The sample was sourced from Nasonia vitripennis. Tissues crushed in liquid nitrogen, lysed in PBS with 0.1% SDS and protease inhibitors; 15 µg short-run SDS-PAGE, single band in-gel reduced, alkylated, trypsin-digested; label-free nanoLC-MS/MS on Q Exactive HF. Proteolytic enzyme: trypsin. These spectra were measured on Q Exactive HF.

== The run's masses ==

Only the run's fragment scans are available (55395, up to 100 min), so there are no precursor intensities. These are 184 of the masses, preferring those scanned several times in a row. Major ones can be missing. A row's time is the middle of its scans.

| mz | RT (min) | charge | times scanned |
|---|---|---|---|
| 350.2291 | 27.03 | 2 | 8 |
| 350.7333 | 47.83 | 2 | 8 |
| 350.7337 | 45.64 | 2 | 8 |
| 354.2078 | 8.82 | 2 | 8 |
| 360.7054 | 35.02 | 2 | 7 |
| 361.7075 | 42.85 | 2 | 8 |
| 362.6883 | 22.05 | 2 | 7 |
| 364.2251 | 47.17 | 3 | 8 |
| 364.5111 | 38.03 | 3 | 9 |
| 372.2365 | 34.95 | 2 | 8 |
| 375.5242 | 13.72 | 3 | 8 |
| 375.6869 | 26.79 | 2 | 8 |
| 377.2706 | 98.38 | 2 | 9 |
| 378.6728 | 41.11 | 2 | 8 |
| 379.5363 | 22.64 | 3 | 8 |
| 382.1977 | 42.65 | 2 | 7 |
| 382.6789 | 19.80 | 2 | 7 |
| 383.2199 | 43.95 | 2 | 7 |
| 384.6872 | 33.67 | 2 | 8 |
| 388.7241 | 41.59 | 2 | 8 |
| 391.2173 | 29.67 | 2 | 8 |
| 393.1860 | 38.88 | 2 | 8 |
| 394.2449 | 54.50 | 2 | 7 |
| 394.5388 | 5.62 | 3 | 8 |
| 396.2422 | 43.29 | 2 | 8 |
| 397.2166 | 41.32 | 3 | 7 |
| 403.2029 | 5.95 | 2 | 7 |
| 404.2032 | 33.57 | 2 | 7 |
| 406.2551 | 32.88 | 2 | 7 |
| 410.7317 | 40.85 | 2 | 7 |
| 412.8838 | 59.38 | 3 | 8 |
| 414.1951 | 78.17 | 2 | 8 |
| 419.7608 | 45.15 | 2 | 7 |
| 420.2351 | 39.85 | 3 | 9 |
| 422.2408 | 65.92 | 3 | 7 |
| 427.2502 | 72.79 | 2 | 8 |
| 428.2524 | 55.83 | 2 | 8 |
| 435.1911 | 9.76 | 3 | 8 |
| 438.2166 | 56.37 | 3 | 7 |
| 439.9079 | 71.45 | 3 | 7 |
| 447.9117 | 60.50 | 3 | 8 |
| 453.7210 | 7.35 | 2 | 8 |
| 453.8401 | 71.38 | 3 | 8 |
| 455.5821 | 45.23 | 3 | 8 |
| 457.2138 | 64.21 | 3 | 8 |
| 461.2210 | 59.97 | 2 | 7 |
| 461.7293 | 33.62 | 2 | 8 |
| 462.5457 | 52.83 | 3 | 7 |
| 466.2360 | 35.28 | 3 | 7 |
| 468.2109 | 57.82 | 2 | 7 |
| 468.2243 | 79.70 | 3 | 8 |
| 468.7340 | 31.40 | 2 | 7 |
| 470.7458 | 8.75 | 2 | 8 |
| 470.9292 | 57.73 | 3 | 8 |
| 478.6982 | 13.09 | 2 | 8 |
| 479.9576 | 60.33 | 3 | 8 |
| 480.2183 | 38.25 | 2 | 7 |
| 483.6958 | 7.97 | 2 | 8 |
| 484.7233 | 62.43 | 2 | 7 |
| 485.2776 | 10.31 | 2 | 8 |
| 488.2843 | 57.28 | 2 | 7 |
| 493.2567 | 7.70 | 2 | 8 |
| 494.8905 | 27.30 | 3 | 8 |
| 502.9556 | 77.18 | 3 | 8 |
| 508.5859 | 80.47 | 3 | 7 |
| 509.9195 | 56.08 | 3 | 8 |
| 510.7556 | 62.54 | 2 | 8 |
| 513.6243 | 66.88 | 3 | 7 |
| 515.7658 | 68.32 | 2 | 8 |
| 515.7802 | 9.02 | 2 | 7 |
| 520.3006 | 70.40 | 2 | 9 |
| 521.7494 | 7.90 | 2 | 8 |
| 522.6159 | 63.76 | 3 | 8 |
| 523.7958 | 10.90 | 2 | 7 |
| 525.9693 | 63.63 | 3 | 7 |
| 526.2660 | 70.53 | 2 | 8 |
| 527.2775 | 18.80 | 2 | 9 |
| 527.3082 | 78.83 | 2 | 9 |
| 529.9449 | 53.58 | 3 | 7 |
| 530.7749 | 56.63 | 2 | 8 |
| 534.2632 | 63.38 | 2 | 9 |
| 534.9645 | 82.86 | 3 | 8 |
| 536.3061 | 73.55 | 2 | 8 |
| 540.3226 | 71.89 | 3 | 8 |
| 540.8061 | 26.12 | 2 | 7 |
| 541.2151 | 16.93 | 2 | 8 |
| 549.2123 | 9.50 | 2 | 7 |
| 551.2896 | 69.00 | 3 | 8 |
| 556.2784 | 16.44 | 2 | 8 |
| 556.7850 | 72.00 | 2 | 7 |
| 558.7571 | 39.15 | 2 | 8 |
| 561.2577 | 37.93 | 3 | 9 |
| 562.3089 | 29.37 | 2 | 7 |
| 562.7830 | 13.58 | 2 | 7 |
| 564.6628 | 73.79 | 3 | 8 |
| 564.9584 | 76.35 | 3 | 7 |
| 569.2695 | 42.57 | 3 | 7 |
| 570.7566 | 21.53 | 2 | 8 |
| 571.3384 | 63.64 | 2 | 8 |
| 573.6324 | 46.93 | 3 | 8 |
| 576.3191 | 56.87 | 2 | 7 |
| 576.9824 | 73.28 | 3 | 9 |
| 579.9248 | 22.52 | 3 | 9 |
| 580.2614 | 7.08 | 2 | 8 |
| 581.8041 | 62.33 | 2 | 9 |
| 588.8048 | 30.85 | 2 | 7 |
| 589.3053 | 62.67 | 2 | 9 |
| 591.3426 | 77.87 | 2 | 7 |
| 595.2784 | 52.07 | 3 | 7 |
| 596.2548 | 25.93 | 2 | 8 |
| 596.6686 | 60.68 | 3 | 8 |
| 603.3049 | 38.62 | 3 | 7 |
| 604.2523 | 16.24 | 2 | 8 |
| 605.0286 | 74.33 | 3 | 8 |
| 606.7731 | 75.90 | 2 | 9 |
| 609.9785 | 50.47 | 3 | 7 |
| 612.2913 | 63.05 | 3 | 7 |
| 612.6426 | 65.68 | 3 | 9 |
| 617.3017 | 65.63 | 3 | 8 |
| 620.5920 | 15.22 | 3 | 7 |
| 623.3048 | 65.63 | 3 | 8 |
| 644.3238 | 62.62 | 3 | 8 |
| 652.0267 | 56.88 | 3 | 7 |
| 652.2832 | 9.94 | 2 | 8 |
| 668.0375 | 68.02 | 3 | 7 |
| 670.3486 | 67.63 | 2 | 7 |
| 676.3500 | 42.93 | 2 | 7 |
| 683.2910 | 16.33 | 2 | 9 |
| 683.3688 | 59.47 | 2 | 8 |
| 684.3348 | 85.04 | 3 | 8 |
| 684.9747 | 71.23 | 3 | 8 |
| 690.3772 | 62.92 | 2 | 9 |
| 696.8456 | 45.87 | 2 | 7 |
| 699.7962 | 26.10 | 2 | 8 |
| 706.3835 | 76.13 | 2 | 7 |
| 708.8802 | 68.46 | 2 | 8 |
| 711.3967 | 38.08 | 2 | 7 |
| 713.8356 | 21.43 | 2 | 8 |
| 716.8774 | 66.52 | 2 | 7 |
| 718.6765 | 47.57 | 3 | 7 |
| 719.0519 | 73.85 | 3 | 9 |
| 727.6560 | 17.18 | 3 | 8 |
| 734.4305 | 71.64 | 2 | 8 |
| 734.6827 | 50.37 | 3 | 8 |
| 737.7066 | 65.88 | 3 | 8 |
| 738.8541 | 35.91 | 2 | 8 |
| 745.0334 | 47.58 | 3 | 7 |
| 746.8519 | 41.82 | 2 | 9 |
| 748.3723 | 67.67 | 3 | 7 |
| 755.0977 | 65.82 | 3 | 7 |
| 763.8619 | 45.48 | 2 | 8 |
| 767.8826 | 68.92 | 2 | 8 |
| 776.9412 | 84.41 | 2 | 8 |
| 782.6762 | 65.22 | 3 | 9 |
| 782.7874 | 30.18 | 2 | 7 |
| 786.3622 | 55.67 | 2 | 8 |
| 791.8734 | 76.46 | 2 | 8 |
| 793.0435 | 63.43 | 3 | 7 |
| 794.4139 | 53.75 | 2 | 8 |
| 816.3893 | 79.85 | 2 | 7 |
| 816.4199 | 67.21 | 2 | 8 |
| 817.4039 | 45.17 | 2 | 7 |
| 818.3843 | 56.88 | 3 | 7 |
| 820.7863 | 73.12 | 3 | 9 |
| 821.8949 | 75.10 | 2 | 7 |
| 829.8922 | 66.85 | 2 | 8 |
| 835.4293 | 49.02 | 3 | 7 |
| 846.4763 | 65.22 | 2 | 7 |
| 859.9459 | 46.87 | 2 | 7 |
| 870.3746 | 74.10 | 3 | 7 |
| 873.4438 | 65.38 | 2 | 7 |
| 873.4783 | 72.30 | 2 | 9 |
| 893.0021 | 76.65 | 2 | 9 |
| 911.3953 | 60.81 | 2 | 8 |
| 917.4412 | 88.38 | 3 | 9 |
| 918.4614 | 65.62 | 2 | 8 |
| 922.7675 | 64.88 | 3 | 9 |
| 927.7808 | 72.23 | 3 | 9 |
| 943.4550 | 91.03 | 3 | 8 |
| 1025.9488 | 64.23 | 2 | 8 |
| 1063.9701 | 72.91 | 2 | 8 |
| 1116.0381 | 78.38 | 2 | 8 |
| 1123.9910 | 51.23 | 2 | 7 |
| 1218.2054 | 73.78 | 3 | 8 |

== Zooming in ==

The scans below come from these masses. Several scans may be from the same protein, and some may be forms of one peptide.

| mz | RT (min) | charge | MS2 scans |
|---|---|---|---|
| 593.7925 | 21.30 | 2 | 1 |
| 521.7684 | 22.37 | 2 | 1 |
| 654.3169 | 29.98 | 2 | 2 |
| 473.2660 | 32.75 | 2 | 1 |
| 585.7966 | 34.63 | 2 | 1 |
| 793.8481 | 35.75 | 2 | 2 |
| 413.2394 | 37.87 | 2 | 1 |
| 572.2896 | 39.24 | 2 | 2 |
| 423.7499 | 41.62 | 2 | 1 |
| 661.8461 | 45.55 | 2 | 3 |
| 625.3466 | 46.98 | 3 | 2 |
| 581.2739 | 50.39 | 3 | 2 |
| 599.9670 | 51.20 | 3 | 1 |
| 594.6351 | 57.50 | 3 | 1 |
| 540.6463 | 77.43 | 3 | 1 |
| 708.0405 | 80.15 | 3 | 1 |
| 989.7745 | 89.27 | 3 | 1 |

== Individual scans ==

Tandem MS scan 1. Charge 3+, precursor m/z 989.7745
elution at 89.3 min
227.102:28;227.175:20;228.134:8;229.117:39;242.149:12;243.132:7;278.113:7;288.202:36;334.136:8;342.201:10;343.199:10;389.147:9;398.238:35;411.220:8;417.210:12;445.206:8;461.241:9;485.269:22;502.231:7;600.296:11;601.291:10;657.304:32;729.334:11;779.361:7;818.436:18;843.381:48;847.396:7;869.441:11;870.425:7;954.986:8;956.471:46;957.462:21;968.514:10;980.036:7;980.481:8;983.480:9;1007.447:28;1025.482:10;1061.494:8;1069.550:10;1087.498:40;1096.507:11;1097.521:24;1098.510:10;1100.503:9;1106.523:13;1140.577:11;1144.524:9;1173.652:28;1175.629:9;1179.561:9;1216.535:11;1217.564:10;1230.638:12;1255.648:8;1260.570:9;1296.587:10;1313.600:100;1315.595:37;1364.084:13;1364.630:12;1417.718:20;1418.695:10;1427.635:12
Peak labels: y4 = 398.238, y5 = 485.269, y6 = 600.296, y7 = 729.334, y8 = 843.381, y9 = 956.471, y10 = 1087.498, y11 = 1216.535, y12 = 1313.600, y12^2 = 657.304, y13 = 1427.635, b2 = 229.117, b3 = 342.201, b4 = 502.231, b5 = 601.291, b8 = 1007.447, b9 = 1106.523, y12-17 = 1296.587, internal PE = 227.102, internal LL = 227.175, internal LN = 228.134, internal NY = 278.113, internal C[+57.0215]VE = 389.147
Leading candidate: DLLC[+57.0215]VENYVWDMNPEMLNEDSPGPK at M+2
Match probability: 98%

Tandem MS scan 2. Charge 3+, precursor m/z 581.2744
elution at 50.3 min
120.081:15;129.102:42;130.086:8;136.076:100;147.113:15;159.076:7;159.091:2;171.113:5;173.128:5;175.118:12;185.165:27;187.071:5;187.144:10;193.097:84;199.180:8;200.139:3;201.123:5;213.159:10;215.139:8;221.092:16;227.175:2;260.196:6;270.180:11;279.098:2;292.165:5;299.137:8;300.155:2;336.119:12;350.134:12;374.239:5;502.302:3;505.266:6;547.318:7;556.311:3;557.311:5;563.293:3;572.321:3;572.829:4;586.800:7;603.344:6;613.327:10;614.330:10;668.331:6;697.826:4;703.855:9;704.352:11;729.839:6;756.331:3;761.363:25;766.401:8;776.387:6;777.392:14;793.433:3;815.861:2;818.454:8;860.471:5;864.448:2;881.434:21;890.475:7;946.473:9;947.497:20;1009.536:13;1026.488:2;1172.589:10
Peak labels: y1 = 147.113, y2 = 260.196, y3 = 374.239, y4 = 502.302, y5 = 603.344, y6 = 766.401, y7 = 881.434, y8 = 1009.536, y8^2 = 505.266, y9 = 1172.589, y9^2 = 586.800, y10^2 = 668.331, y11^2 = 703.855, y12^2 = 761.363, b2 = 221.092, b3 = 336.119, y1-18 = 129.102, y1-17 = 130.086, a2 = 193.097, internal DA-28 = 159.076, internal DA = 187.071, internal YD = 279.098, internal YK = 292.165, internal YDA = 350.134, imm. Y = 136.076, y11^2 isotope = 704.352
Leading candidate: GYDAYYKDYTQNIK
Match probability: 99%

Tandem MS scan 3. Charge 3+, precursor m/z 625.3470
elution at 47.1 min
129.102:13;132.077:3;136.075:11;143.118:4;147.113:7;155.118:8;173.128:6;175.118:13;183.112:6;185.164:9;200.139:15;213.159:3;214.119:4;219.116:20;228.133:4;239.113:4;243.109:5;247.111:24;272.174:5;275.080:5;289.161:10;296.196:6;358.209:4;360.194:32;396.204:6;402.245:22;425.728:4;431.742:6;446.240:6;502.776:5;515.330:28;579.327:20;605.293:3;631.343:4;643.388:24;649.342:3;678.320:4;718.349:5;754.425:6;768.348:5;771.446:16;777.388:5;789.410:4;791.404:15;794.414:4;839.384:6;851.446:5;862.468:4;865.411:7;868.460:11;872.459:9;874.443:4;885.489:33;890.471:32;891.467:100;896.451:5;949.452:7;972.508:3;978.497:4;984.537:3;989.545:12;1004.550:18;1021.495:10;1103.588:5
Peak labels: y1 = 175.118, y2 = 289.161, y3 = 402.245, y4 = 515.330, y5 = 643.388, y6 = 771.446, y7 = 885.489, b2 = 213.159, b5 = 579.327, b7 = 791.404, b7^2 = 396.204, b8 = 890.471, b9 = 989.545, b10 = 1103.588, y6-17 = 754.425, y7-17 = 868.460, b8-18 = 872.459, b9-17 = 972.508, a2 = 185.164, internal VQ-28 = 200.139, internal VN = 214.119, internal VQ = 228.133, internal HT = 239.113, internal NQ = 243.109
Leading candidate: LVQHTPDVVNQQLLNR
Match probability: 99%
Further peaks fit a co-eluting peptide: M[+15.9949]VLPYNTQIR, charge 2, m/z 625.83; its peaks: b2 = 247.111, b3 = 360.194, y6 = 794.414, y7 = 891.467, y8 = 1004.550

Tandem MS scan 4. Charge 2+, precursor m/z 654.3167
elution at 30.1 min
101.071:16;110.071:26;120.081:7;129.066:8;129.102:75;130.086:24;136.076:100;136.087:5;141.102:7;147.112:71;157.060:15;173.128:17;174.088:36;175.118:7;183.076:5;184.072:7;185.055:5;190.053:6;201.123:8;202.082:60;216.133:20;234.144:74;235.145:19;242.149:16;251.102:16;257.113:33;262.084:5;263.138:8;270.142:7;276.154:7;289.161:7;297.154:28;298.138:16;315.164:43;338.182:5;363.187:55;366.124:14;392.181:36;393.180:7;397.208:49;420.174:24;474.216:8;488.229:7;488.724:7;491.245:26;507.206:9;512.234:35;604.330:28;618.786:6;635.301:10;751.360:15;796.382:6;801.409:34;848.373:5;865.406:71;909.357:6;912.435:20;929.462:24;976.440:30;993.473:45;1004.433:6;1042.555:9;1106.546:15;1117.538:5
Peak labels: y1 = 147.112, y2 = 276.154, y3 = 363.187, y4 = 491.245, y5 = 604.330, y6 = 751.360, y7 = 865.406, y8 = 993.473, y9 = 1106.546, b2 = 202.082, b3 = 315.164, y1-18 = 129.102, y1-17 = 130.086, y4-17 = 474.216, y7-64 = 801.409, y7-17 = 848.373, y8-64 = 929.462, y8-17 = 976.440, y8-18^2 = 488.229, y8-17^2 = 488.724, y9-64 = 1042.555, b2-18 = 184.072, b2-17 = 185.055, b3-18 = 297.154, b3-17 = 298.138, a2 = 174.088, internal SL-28 = 173.128, internal SL = 201.123, internal LQ = 242.149, internal NM[+15.9949] = 262.084, imm. Q = 101.071
Leading candidate: NSLQNM[+15.9949]LQSEK
Match probability: 99%

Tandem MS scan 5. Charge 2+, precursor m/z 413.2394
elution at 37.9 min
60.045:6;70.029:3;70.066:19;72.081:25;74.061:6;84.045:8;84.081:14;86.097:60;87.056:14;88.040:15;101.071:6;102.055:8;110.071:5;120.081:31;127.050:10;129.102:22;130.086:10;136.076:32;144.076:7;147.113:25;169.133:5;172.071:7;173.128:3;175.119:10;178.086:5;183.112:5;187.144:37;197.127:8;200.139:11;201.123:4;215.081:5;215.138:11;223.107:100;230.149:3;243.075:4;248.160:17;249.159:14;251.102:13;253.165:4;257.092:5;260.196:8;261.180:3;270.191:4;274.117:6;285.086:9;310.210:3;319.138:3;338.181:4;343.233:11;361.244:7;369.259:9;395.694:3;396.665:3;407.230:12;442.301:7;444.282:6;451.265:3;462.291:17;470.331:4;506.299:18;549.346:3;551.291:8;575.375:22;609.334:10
Peak labels: y1 = 147.113, y2 = 248.160, y3 = 361.244, y4 = 462.291, y5 = 575.375, b2 = 251.102, y1-18 = 129.102, y1-17 = 130.086, y2-18 = 230.149, y3-18 = 343.233, y4-18 = 444.282, a1 = 60.045, a2 = 223.107, internal IT-28 = 187.144, internal IT-18 = 197.127, internal IT = 215.138, imm. T = 74.061, imm. K-17 = 84.081, imm. L/I = 86.097, imm. Y = 136.076
Leading candidate: SYITLTK
Match probability: 99%

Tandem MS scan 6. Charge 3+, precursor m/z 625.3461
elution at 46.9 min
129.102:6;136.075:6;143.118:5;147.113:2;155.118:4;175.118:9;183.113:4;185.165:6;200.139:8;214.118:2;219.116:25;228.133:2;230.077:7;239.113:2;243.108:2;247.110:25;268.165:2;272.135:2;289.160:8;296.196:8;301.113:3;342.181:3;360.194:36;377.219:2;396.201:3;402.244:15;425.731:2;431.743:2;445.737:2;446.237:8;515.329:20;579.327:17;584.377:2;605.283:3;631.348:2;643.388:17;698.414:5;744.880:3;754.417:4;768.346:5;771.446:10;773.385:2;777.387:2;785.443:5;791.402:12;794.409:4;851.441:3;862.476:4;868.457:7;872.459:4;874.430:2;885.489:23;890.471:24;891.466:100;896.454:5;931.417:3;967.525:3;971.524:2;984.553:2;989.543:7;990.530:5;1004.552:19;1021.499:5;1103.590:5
The same precursor as scan 3 and at about the same time. Shared peaks include scan 3's b10, y1, y2, y3, y4, y5, y6 and y7.
Peak labels: y1 = 175.118, y2 = 289.160, y3 = 402.244, y4 = 515.329, y5 = 643.388, y6 = 771.446, y7 = 885.489, y8 = 984.553, b5 = 579.327, b7 = 791.402, b7^2 = 396.201, b8 = 890.471, b8^2 = 445.737, b9 = 989.543, b10 = 1103.590, y2-17 = 272.135, y6-17 = 754.417, y7-17 = 868.457, y8-17 = 967.525, b7-18 = 773.385, b8-18 = 872.459, b9-18 = 971.524, a2 = 185.165, a8 = 862.476
Leading candidate: LVQHTPDVVNQQLLNR
Match probability: 99%
Further peaks fit a co-eluting peptide: M[+15.9949]VLPYNTQIR, charge 2, m/z 625.83; its peaks: b2 = 247.110, b3 = 360.194, y5 = 631.348, y6 = 794.409, y7 = 891.466, y8 = 1004.552

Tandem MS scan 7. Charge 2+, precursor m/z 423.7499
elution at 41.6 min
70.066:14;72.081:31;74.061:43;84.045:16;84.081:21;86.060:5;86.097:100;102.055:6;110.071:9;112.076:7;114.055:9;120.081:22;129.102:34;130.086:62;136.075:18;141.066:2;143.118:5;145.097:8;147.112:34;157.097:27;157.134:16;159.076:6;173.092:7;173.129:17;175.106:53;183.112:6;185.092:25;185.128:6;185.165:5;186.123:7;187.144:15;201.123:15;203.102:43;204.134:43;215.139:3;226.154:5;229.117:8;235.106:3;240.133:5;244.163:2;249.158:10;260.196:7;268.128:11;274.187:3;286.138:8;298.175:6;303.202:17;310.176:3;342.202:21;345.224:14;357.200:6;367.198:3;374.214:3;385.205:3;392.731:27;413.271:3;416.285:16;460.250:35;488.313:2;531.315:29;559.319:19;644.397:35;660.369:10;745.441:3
Peak labels: y1 = 147.112, y2 = 204.134, y3 = 303.202, y4 = 416.285, y5 = 531.315, y6 = 644.397, y7 = 745.441, b2 = 203.102, y1-18 = 129.102, y1-17 = 130.086, y2-18 = 186.123, b2-18 = 185.092, b3-18 = 298.175, a1 = 74.061, a2 = 175.106, internal VG = 157.097, internal TL-28 = 187.144, internal LD-28 = 201.123, internal TL = 215.139, internal LD = 229.117, internal LDL = 342.202, internal DLVG = 385.205, imm. V = 72.081, imm. K-17 = 84.081, imm. L/I = 86.097
Leading candidate: TTLDLVGK
Match probability: 99%

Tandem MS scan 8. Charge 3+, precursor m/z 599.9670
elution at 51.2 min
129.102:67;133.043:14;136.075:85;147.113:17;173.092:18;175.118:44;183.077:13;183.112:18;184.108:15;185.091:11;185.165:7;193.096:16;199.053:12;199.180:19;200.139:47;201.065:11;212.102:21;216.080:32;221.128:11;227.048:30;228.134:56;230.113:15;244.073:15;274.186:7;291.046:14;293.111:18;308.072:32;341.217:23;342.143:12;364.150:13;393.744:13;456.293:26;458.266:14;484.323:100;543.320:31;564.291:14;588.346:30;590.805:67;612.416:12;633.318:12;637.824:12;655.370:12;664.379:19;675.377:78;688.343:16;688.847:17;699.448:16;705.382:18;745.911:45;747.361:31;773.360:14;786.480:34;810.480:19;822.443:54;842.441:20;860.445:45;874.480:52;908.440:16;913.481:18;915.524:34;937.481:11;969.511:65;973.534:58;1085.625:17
Peak labels: y1 = 175.118, y4 = 484.323, y5 = 612.416, y6 = 699.448, y7 = 786.480, y7^2 = 393.744, y8 = 915.524, y8^2 = 458.266, y10 = 1085.625, y10^2 = 543.320, y12^2 = 664.379, y13^2 = 745.911, b2 = 308.072, y12-18^2 = 655.370, b2-64 = 244.073, a1 = 133.043, imm. Y = 136.075
Leading candidate: C[+57.0215]M[+15.9949]YELGLESSKPVLR
Match probability: 99%
Further peaks fit a co-eluting peptide: NLLLNSVDNAK, charge 2, m/z 600.83; its peaks: y1 = 147.113, b2 = 228.134, b3 = 341.217, y6 = 633.318, y7 = 747.361, y8 = 860.445, y9 = 973.534

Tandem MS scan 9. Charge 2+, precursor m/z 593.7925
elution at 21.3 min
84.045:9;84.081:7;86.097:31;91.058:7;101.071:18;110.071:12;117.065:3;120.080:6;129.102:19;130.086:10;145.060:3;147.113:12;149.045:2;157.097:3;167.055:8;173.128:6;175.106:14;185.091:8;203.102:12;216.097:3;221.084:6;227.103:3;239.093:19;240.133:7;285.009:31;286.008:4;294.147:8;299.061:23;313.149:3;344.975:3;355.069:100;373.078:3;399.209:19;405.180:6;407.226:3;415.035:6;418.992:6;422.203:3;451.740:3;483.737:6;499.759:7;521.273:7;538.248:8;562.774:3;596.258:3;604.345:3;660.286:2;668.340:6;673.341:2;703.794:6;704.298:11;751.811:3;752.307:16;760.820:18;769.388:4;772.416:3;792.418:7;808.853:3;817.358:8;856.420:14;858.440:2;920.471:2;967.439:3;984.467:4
Peak labels: y1 = 147.113, y2 = 294.147, y3 = 422.203, y4 = 521.273, y5 = 668.340, y6 = 769.388, y7 = 856.420, b2 = 203.102, y1-18 = 129.102, y1-17 = 130.086, y3-17 = 405.180, y5-64 = 604.345, y7-64 = 792.418, y8-18^2 = 483.737, b2-18 = 185.091, b3-18 = 313.149, a2 = 175.106, imm. Q-17 = 84.045, imm. K-17 = 84.081, imm. Q = 101.071, imm. F = 120.080
Leading candidate: TTQSTFVQM[+15.9949]K
Match probability: 99%

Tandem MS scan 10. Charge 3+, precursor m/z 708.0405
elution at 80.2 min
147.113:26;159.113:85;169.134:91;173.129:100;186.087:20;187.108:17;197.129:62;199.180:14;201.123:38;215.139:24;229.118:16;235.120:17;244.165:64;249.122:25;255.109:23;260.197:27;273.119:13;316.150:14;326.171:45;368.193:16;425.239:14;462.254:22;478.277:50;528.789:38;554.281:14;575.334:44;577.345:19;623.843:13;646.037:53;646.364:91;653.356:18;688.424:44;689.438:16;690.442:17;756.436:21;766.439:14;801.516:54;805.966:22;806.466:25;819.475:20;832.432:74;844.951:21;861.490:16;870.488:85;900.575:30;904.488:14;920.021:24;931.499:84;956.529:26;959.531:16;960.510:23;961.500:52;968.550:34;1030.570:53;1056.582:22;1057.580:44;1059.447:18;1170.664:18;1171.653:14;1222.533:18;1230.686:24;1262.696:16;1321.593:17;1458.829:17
Peak labels: y1 = 147.113, y2 = 260.197, y4 = 462.254, y5 = 575.334, y6 = 688.424, y7 = 801.516, y8 = 900.575, y16^2 = 961.500, b2 = 201.123, b3 = 316.150, b10 = 1222.533, b11 = 1321.593, a2 = 173.129
Leading candidate: SIDEQDRNTYVILLSDLK
Match probability: 99%

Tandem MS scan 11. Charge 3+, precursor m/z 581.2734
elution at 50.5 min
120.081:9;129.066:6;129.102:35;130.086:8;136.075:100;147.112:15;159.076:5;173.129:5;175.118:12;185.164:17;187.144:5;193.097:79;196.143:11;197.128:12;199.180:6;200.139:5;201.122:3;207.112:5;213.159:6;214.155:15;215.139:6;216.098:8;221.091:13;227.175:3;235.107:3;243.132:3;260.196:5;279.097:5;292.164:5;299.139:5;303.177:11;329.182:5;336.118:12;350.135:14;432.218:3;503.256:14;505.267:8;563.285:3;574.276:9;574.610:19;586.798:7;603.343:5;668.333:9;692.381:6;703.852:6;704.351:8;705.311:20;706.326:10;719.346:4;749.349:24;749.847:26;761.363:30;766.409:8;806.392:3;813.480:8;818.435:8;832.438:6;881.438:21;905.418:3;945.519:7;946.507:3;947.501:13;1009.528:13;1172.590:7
The same precursor as scan 2 and at about the same time. Recurring here: scan 2's y7, y8, y8^2, y9, y9^2, y10^2, y11^2 and y12^2.
Peak labels: y1 = 147.112, y2 = 260.196, y5 = 603.343, y6 = 766.409, y7 = 881.438, y8 = 1009.528, y8^2 = 505.267, y9 = 1172.590, y9^2 = 586.798, y10^2 = 668.333, y11^2 = 703.852, y12^2 = 761.363, b2 = 221.091, b3 = 336.118, y1-18 = 129.102, y1-17 = 130.086, y7-18^2 = 432.218, a2 = 193.097, internal AY-28 = 207.112, internal AY = 235.107, internal YD = 279.097, internal YK = 292.164, internal YDA = 350.135, imm. Y = 136.075, y11^2 isotope = 704.351
Leading candidate: GYDAYYKDYTQNIK
Match probability: 99%

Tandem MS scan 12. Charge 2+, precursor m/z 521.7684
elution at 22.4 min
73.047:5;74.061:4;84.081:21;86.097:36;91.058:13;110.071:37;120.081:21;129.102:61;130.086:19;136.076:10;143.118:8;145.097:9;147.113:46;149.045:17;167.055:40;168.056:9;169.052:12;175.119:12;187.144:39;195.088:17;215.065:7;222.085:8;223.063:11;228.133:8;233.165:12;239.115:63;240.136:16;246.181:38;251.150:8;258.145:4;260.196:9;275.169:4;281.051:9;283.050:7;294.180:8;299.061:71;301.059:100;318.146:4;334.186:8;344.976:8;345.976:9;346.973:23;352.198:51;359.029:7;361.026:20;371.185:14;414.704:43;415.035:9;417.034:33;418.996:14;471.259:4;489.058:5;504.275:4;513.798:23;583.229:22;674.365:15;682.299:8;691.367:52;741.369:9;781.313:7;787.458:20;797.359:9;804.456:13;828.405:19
Peak labels: y1 = 147.113, y2 = 246.181, y7 = 828.405, y7^2 = 414.704, b3 = 352.198, b7 = 797.359, y1-18 = 129.102, y1-17 = 130.086, b3-18 = 334.186, a1 = 74.061, a2 = 187.144, imm. K-17 = 84.081, imm. L/I = 86.097, imm. H = 110.071
Leading candidate: TIHGIC[+57.0215]DVK
Match probability: 90%

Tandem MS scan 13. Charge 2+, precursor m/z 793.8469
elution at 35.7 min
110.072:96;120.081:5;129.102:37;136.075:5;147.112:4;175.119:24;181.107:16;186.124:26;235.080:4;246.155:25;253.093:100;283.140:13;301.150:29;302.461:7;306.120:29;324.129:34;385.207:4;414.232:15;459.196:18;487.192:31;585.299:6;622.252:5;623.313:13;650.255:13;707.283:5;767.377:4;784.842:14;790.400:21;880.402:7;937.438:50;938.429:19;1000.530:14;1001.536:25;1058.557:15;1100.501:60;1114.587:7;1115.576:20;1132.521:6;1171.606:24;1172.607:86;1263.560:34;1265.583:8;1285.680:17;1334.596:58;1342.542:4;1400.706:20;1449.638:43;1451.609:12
Peak labels: y1 = 175.119, y2 = 246.155, y5 = 623.313, y8 = 937.438, y9 = 1100.501, y10 = 1263.560, y11 = 1334.596, b2 = 253.093, b3 = 324.129, b4 = 487.192, b5 = 650.255, b6 = 707.283, b2-18 = 235.080, b3-18 = 306.120, a4 = 459.196, prec-18^2 = 784.842, imm. H = 110.072, imm. F = 120.081, imm. Y = 136.075
Leading candidate: HDAYYGQETFEAR
Match probability: 99%
Further peaks fit a co-eluting peptide: GKDIGGGPISSAQLER, charge 2, m/z 792.92; its peaks: b2 = 186.124, b3 = 301.150, b4 = 414.232, b7 = 585.299, y7 = 790.400, y11 = 1114.587, y12 = 1171.606

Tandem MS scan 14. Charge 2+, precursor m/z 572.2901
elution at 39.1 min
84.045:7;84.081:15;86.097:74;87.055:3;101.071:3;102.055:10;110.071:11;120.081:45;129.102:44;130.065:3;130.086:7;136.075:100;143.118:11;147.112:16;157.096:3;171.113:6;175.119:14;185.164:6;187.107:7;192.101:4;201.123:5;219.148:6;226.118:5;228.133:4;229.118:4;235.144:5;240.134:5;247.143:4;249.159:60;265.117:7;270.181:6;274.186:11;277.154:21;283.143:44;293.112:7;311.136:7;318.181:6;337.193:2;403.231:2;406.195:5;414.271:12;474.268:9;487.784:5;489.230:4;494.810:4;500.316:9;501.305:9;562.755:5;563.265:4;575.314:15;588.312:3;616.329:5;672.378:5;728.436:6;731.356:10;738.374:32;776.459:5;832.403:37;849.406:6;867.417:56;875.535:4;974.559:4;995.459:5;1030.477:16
Peak labels: y1 = 175.119, y2 = 274.186, y3 = 403.231, y4 = 474.268, y5 = 575.314, y6 = 738.374, y7 = 867.417, y8 = 1030.477, b2 = 277.154, b3 = 406.195, y7-18 = 849.406, a2 = 249.159, internal EV-28 = 201.123, internal EV = 229.118, internal YT = 265.117, internal YE = 293.112, imm. E-18 = 84.045, imm. L/I = 86.097, imm. E = 102.055, imm. Y = 136.075
Leading candidate: IYEYTAEVR
Match probability: 99%
Further peaks fit a co-eluting peptide: FYTDDSPGIK, charge 2, m/z 571.77; its peaks: y1 = 147.112, b2 = 311.136, y4 = 414.271, y5 = 501.305, y6 = 616.329, y7 = 731.356, y8 = 832.403, y9 = 995.459

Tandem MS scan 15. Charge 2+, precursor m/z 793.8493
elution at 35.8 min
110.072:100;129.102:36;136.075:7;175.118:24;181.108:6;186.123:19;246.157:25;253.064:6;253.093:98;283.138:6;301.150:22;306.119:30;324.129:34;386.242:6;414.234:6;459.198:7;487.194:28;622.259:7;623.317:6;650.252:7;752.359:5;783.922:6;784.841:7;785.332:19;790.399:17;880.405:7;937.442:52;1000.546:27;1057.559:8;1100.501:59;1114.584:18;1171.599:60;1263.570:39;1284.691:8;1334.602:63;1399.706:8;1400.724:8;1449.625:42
Same precursor as scan 13 and at about the same time. Shared peaks include scan 13's b5, y1, y2, y5, y8, y9, y10 and y11.
Peak labels: y1 = 175.118, y2 = 246.157, y5 = 623.317, y6 = 752.359, y7 = 880.405, y8 = 937.442, y9 = 1100.501, y10 = 1263.570, y11 = 1334.602, y12 = 1449.625, b2 = 253.093, b3 = 324.129, b4 = 487.194, b5 = 650.252, b3-18 = 306.119, a4 = 459.198, a5 = 622.259, prec-18^2 = 784.841, prec-17^2 = 785.332, imm. H = 110.072, imm. Y = 136.075
Leading candidate: HDAYYGQETFEAR
Match probability: 99%
Further peaks fit a co-eluting peptide: GKDIGGGPISSAQLER, charge 2, m/z 792.92; its peaks: b2 = 186.123, b3 = 301.150, b4 = 414.234, y9 = 1000.546, y10 = 1057.559, y11 = 1114.584, y12 = 1171.599, y13 = 1284.691

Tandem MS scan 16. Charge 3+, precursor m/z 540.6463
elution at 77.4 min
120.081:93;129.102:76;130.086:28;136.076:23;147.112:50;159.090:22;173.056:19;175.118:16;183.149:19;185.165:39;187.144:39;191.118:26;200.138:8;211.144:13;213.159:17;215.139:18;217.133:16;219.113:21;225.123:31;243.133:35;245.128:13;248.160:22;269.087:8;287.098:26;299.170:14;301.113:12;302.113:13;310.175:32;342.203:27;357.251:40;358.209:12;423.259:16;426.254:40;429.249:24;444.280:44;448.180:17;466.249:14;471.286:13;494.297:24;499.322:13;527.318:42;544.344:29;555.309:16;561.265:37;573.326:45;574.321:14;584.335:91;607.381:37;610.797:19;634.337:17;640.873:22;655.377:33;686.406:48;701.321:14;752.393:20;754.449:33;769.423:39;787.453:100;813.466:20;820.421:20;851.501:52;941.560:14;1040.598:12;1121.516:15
Peak labels: y1 = 147.112, y2 = 310.175, y3 = 423.259, y4 = 494.297, y5 = 607.381, y6 = 754.449, y7 = 851.501, y7^2 = 426.254, b5 = 527.318, b6 = 655.377, b7 = 769.423, y1-18 = 129.102, y1-17 = 130.086, b7-17 = 752.393, a5 = 499.322, internal GLQ = 299.170, internal PFL = 358.209, internal PFLA = 429.249, imm. F = 120.081, imm. Y = 136.076
Leading candidate: KLDGLQNPFLAIYK
Match probability: 90%
Further peaks fit a co-eluting peptide: FANDIGTITLESPIK, charge 3, m/z 540.29; its peaks: b2 = 219.113, y3 = 357.251, y4 = 444.280, b4 = 448.180, b5 = 561.265, y5 = 573.326, y6 = 686.406, y7 = 787.453

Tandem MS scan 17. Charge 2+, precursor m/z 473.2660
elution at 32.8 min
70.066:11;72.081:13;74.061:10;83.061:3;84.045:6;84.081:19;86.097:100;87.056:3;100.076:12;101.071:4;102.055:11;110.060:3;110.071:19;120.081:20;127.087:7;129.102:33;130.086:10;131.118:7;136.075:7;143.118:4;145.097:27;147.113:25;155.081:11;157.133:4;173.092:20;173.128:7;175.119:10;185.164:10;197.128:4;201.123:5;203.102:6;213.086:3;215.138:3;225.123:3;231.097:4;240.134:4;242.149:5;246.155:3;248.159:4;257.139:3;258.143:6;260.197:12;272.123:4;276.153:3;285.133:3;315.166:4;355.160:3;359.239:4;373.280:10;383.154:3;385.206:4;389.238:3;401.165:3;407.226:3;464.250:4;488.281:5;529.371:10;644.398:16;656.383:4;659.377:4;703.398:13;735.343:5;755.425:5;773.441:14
Peak labels: y1 = 147.113, y2 = 260.197, y3 = 373.280, y5 = 529.371, y6 = 644.398, y7 = 773.441, b2 = 173.092, y1-18 = 129.102, y1-17 = 130.086, y7-18 = 755.425, b2-18 = 155.081, a2 = 145.097, internal TE-28 = 203.102, internal TE-18 = 213.086, internal TE = 231.097, internal DGV = 272.123, internal DGVI = 385.206, internal EDGV = 401.165, imm. V = 72.081, imm. T = 74.061, imm. E-18 = 84.045, imm. K-17 = 84.081, imm. L/I = 86.097, imm. E = 102.055
Leading candidate: ATEDGVILK
Match probability: 99%

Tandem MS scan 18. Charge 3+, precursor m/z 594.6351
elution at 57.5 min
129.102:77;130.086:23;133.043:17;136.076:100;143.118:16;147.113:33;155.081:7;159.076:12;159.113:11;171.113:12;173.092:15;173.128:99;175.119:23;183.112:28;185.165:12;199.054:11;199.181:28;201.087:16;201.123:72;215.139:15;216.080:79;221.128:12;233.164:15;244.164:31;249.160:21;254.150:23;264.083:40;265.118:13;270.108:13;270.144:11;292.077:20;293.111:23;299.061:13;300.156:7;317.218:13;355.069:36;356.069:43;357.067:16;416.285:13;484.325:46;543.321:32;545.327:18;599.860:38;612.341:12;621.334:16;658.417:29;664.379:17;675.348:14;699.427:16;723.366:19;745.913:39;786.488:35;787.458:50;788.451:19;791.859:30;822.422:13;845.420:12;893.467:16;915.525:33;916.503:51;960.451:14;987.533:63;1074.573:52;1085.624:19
Relative to scan 8, the neutral mass is about 16.00 Da lighter. Recurring here: that scan's y1, y4, y7, y8, y10, y10^2, y12^2 and y13^2. Shifted by that mass: scan 8's b2 to 292.077.
Peak labels: y1 = 175.119, y4 = 484.325, y7 = 786.488, y8 = 915.525, y10 = 1085.624, y10^2 = 543.321, y11^2 = 599.860, y12^2 = 664.379, y13^2 = 745.913, b2 = 292.077, a1 = 133.043, a2 = 264.083, internal ELG = 300.156, imm. Y = 136.076
Leading candidate: C[+57.0215]MYELGLESSKPVLR
Match probability: 99%

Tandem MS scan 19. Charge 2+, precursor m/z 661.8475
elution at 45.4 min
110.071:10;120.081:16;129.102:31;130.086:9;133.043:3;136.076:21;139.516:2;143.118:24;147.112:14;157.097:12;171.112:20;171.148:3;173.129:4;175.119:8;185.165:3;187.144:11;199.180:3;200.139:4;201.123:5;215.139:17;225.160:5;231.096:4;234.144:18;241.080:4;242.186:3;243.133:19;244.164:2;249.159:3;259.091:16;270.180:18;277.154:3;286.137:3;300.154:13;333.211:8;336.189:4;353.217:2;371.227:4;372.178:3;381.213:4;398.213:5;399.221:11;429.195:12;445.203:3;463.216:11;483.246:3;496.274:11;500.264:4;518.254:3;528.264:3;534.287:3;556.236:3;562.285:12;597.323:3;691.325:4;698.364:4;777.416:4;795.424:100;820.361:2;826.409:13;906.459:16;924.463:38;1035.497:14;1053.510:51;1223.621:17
Peak labels: y1 = 147.112, y2 = 234.144, y3 = 333.211, y4 = 496.274, y5 = 597.323, y6 = 698.364, y7 = 795.424, y7^2 = 398.213, y8 = 924.463, y9 = 1053.510, y11 = 1223.621, b2 = 157.097, b3 = 270.180, b4 = 399.221, b5 = 528.264, y1-17 = 130.086, y7-18 = 777.416, y8-18 = 906.459, y9-18 = 1035.497, y9-18^2 = 518.254, b4-18 = 381.213, a2 = 129.102, a3 = 242.186, a4 = 371.227, internal GI-28 = 143.118, internal GI = 171.112, internal IE-28 = 215.139, internal EE-28 = 231.096, internal EE-18 = 241.080, internal IE = 243.133, internal EE = 259.091, internal GIE = 300.154, internal IEE = 372.178, internal GIEE = 429.195, internal PTTY = 463.216, internal PTTYV = 562.285, imm. Y = 136.076
Leading candidate: VGIEEPTTYVSK
Match probability: 99%

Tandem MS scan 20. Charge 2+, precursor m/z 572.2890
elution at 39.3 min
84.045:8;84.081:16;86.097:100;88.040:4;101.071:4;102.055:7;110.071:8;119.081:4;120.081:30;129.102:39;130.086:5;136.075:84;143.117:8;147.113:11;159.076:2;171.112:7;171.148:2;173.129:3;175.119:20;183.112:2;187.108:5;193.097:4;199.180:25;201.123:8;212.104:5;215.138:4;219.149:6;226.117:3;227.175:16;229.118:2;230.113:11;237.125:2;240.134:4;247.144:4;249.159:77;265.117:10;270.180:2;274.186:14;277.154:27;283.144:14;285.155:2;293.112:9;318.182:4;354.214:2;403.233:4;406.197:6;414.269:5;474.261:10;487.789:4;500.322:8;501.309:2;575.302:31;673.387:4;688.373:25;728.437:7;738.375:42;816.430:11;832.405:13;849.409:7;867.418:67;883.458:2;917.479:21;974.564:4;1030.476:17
Same precursor as scan 14 and at about the same time. The peaks in common include that scan's b3, y1, y2, y3, y4, y6, y7 and y8.
Peak labels: y1 = 175.119, y2 = 274.186, y3 = 403.233, y4 = 474.261, y6 = 738.375, y7 = 867.418, y8 = 1030.476, b2 = 277.154, b3 = 406.197, y7-18 = 849.409, a2 = 249.159, internal EV-28 = 201.123, internal EV = 229.118, internal YT-28 = 237.125, internal YT = 265.117, internal YE = 293.112, imm. E-18 = 84.045, imm. L/I = 86.097, imm. E = 102.055, imm. Y = 136.075
Leading candidate: IYEYTAEVR
Match probability: 99%

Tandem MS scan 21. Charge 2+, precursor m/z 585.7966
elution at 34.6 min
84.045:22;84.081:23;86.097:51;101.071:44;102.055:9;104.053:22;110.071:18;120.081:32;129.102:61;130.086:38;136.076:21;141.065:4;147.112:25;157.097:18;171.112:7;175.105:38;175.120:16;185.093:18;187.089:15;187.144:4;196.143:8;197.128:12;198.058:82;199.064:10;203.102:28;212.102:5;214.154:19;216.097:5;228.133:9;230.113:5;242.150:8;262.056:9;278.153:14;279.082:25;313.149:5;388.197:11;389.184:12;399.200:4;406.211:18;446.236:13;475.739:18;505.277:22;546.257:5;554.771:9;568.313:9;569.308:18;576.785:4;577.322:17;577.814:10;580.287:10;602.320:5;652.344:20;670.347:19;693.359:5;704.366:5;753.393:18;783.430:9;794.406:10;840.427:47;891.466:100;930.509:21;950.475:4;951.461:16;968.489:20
Compared with scan 9, the neutral mass is about 15.99 Da lighter. The peaks in common include scan 9's b2 and y1. Moved by the same mass: that scan's y2 to 278.153, y3 to 406.211, y4 to 505.277, y5 to 652.344, y6 to 753.393.
Peak labels: y1 = 147.112, y2 = 278.153, y3 = 406.211, y4 = 505.277, y5 = 652.344, y6 = 753.393, y7 = 840.427, y8 = 968.489, b2 = 203.102, y1-18 = 129.102, y1-17 = 130.086, y3-18 = 388.197, y3-17 = 389.184, y8-18 = 950.475, y8-17 = 951.461, y8-18^2 = 475.739, b2-18 = 185.093, b3-18 = 313.149, a2 = 175.105, prec-18^2 = 576.785, imm. Q-17 = 84.045, imm. K-17 = 84.081, imm. Q = 101.071, imm. M = 104.053, imm. F = 120.081
Leading candidate: TTQSTFVQMK
Match probability: 99%

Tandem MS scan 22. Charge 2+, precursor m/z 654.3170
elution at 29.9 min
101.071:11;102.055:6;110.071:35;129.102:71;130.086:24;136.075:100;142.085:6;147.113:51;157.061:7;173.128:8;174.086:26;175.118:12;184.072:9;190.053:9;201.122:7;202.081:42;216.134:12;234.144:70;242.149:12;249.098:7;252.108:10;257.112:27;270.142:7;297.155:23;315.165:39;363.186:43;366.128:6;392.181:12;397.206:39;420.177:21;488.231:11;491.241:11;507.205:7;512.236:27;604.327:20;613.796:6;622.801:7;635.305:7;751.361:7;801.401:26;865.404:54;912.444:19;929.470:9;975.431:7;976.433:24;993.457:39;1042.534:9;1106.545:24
Same precursor as scan 4 and at about the same time. Shared peaks include that scan's y1, y3, y4, y5, y6, y7, y8 and y9.
Peak labels: y1 = 147.113, y3 = 363.186, y4 = 491.241, y5 = 604.327, y6 = 751.361, y7 = 865.404, y8 = 993.457, y9 = 1106.545, b2 = 202.081, b3 = 315.165, y1-18 = 129.102, y1-17 = 130.086, y7-64 = 801.401, y8-64 = 929.470, y8-17 = 976.433, y8-18^2 = 488.231, b2-18 = 184.072, b3-18 = 297.155, a2 = 174.086, internal SL-28 = 173.128, internal SL = 201.122, internal LQ = 242.149, imm. Q = 101.071, imm. E = 102.055
Leading candidate: NSLQNM[+15.9949]LQSEK
Match probability: 98%

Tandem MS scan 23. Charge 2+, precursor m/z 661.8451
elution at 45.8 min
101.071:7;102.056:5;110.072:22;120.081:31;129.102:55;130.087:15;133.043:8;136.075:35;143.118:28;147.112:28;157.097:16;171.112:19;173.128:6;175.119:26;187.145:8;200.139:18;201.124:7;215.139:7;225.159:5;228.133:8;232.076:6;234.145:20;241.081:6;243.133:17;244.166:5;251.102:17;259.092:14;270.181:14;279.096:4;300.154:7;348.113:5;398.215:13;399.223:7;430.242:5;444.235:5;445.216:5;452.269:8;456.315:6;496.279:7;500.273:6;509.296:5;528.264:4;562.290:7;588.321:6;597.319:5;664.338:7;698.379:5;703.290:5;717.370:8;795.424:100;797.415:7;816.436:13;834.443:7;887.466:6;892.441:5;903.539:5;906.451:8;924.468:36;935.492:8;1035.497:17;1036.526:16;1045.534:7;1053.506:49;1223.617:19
The same precursor as scan 19 and at about the same time. Recurring here: that scan's y4, y5, y6, y7, y7^2, y8, y9 and y11.
Peak labels: y1 = 147.112, y2 = 234.145, y4 = 496.279, y5 = 597.319, y6 = 698.379, y7 = 795.424, y7^2 = 398.215, y8 = 924.468, y9 = 1053.506, y11 = 1223.617, b2 = 157.097, b3 = 270.181, b4 = 399.223, b5 = 528.264, y1-17 = 130.087, y8-18 = 906.451, y9-18 = 1035.497, a2 = 129.102, a5 = 500.273, internal GI-28 = 143.118, internal GI = 171.112, internal IE-28 = 215.139, internal EE-18 = 241.081, internal IE = 243.133, internal EE = 259.092, internal GIE = 300.154, internal PTTYV = 562.290, imm. E = 102.056, imm. Y = 136.075
Leading candidate: VGIEEPTTYVSK
Match probability: 99%

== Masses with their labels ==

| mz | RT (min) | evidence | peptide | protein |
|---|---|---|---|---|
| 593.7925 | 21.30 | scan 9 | TTQSTFVQM[+15.9949]K | Vitellogenin domain-containing protein (A0A7M7G6M5) |
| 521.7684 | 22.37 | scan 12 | TIHGIC[+57.0215]DVK | Vitellogenin domain-containing protein (A0A7M7G6M5) |
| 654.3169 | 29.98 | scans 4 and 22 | NSLQNM[+15.9949]LQSEK | Vitellogenin domain-containing protein (A0A7M7G6M5) |
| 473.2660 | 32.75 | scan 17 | ATEDGVILK | Vitellogenin domain-containing protein (A0A7M7G6M5) |
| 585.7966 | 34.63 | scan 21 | TTQSTFVQMK | Vitellogenin domain-containing protein (A0A7M7G6M5) |
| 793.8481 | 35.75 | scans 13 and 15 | HDAYYGQETFEAR | Vitellogenin domain-containing protein (A0A7M7G6M5) |
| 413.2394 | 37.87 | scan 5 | SYITLTK | Vitellogenin domain-containing protein (A0A7M7G6M5) |
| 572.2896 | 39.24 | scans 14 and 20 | IYEYTAEVR | Vitellogenin domain-containing protein (A0A7M7G6M5) |
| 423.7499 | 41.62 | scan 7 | TTLDLVGK | Vitellogenin domain-containing protein (A0A7M7G6M5) |
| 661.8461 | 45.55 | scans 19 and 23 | VGIEEPTTYVSK | Vitellogenin domain-containing protein (A0A7M7G6M5) |
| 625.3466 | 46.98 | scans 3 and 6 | LVQHTPDVVNQQLLNR | Vitellogenin domain-containing protein (A0A7M7G6M5) |
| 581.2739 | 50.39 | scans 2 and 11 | GYDAYYKDYTQNIK | Vitellogenin domain-containing protein (A0A7M7G6M5) |
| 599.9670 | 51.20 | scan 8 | C[+57.0215]M[+15.9949]YELGLESSKPVLR | Vitellogenin domain-containing protein (A0A7M7G6M5) |
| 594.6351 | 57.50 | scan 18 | C[+57.0215]MYELGLESSKPVLR | Vitellogenin domain-containing protein (A0A7M7G6M5) |
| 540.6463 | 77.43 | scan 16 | KLDGLQNPFLAIYK | Vitellogenin domain-containing protein (A0A7M7G6M5) |
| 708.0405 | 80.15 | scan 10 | SIDEQDRNTYVILLSDLK | Vitellogenin domain-containing protein (A0A7M7G6M5) |
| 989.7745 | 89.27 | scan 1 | DLLC[+57.0215]VENYVWDMNPEMLNEDSPGPK at M+2 | Vitellogenin domain-containing protein (A0A7M7G6M5) |

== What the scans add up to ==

- Scans 1, 2, 3, 4, 5, 6, 7, 8, 9, 10, 11, 12, 13, 14, 15, 16, 17, 18, 19, 20, 21, 22 and 23: 15 peptides of Vitellogenin domain-containing protein (A0A7M7G6M5). These scans cover residues 34-54, 67-97, 105-118, 153-169, 172-180, 185-202, 218-231, 240-289 and 355-370 of its 1448 residues.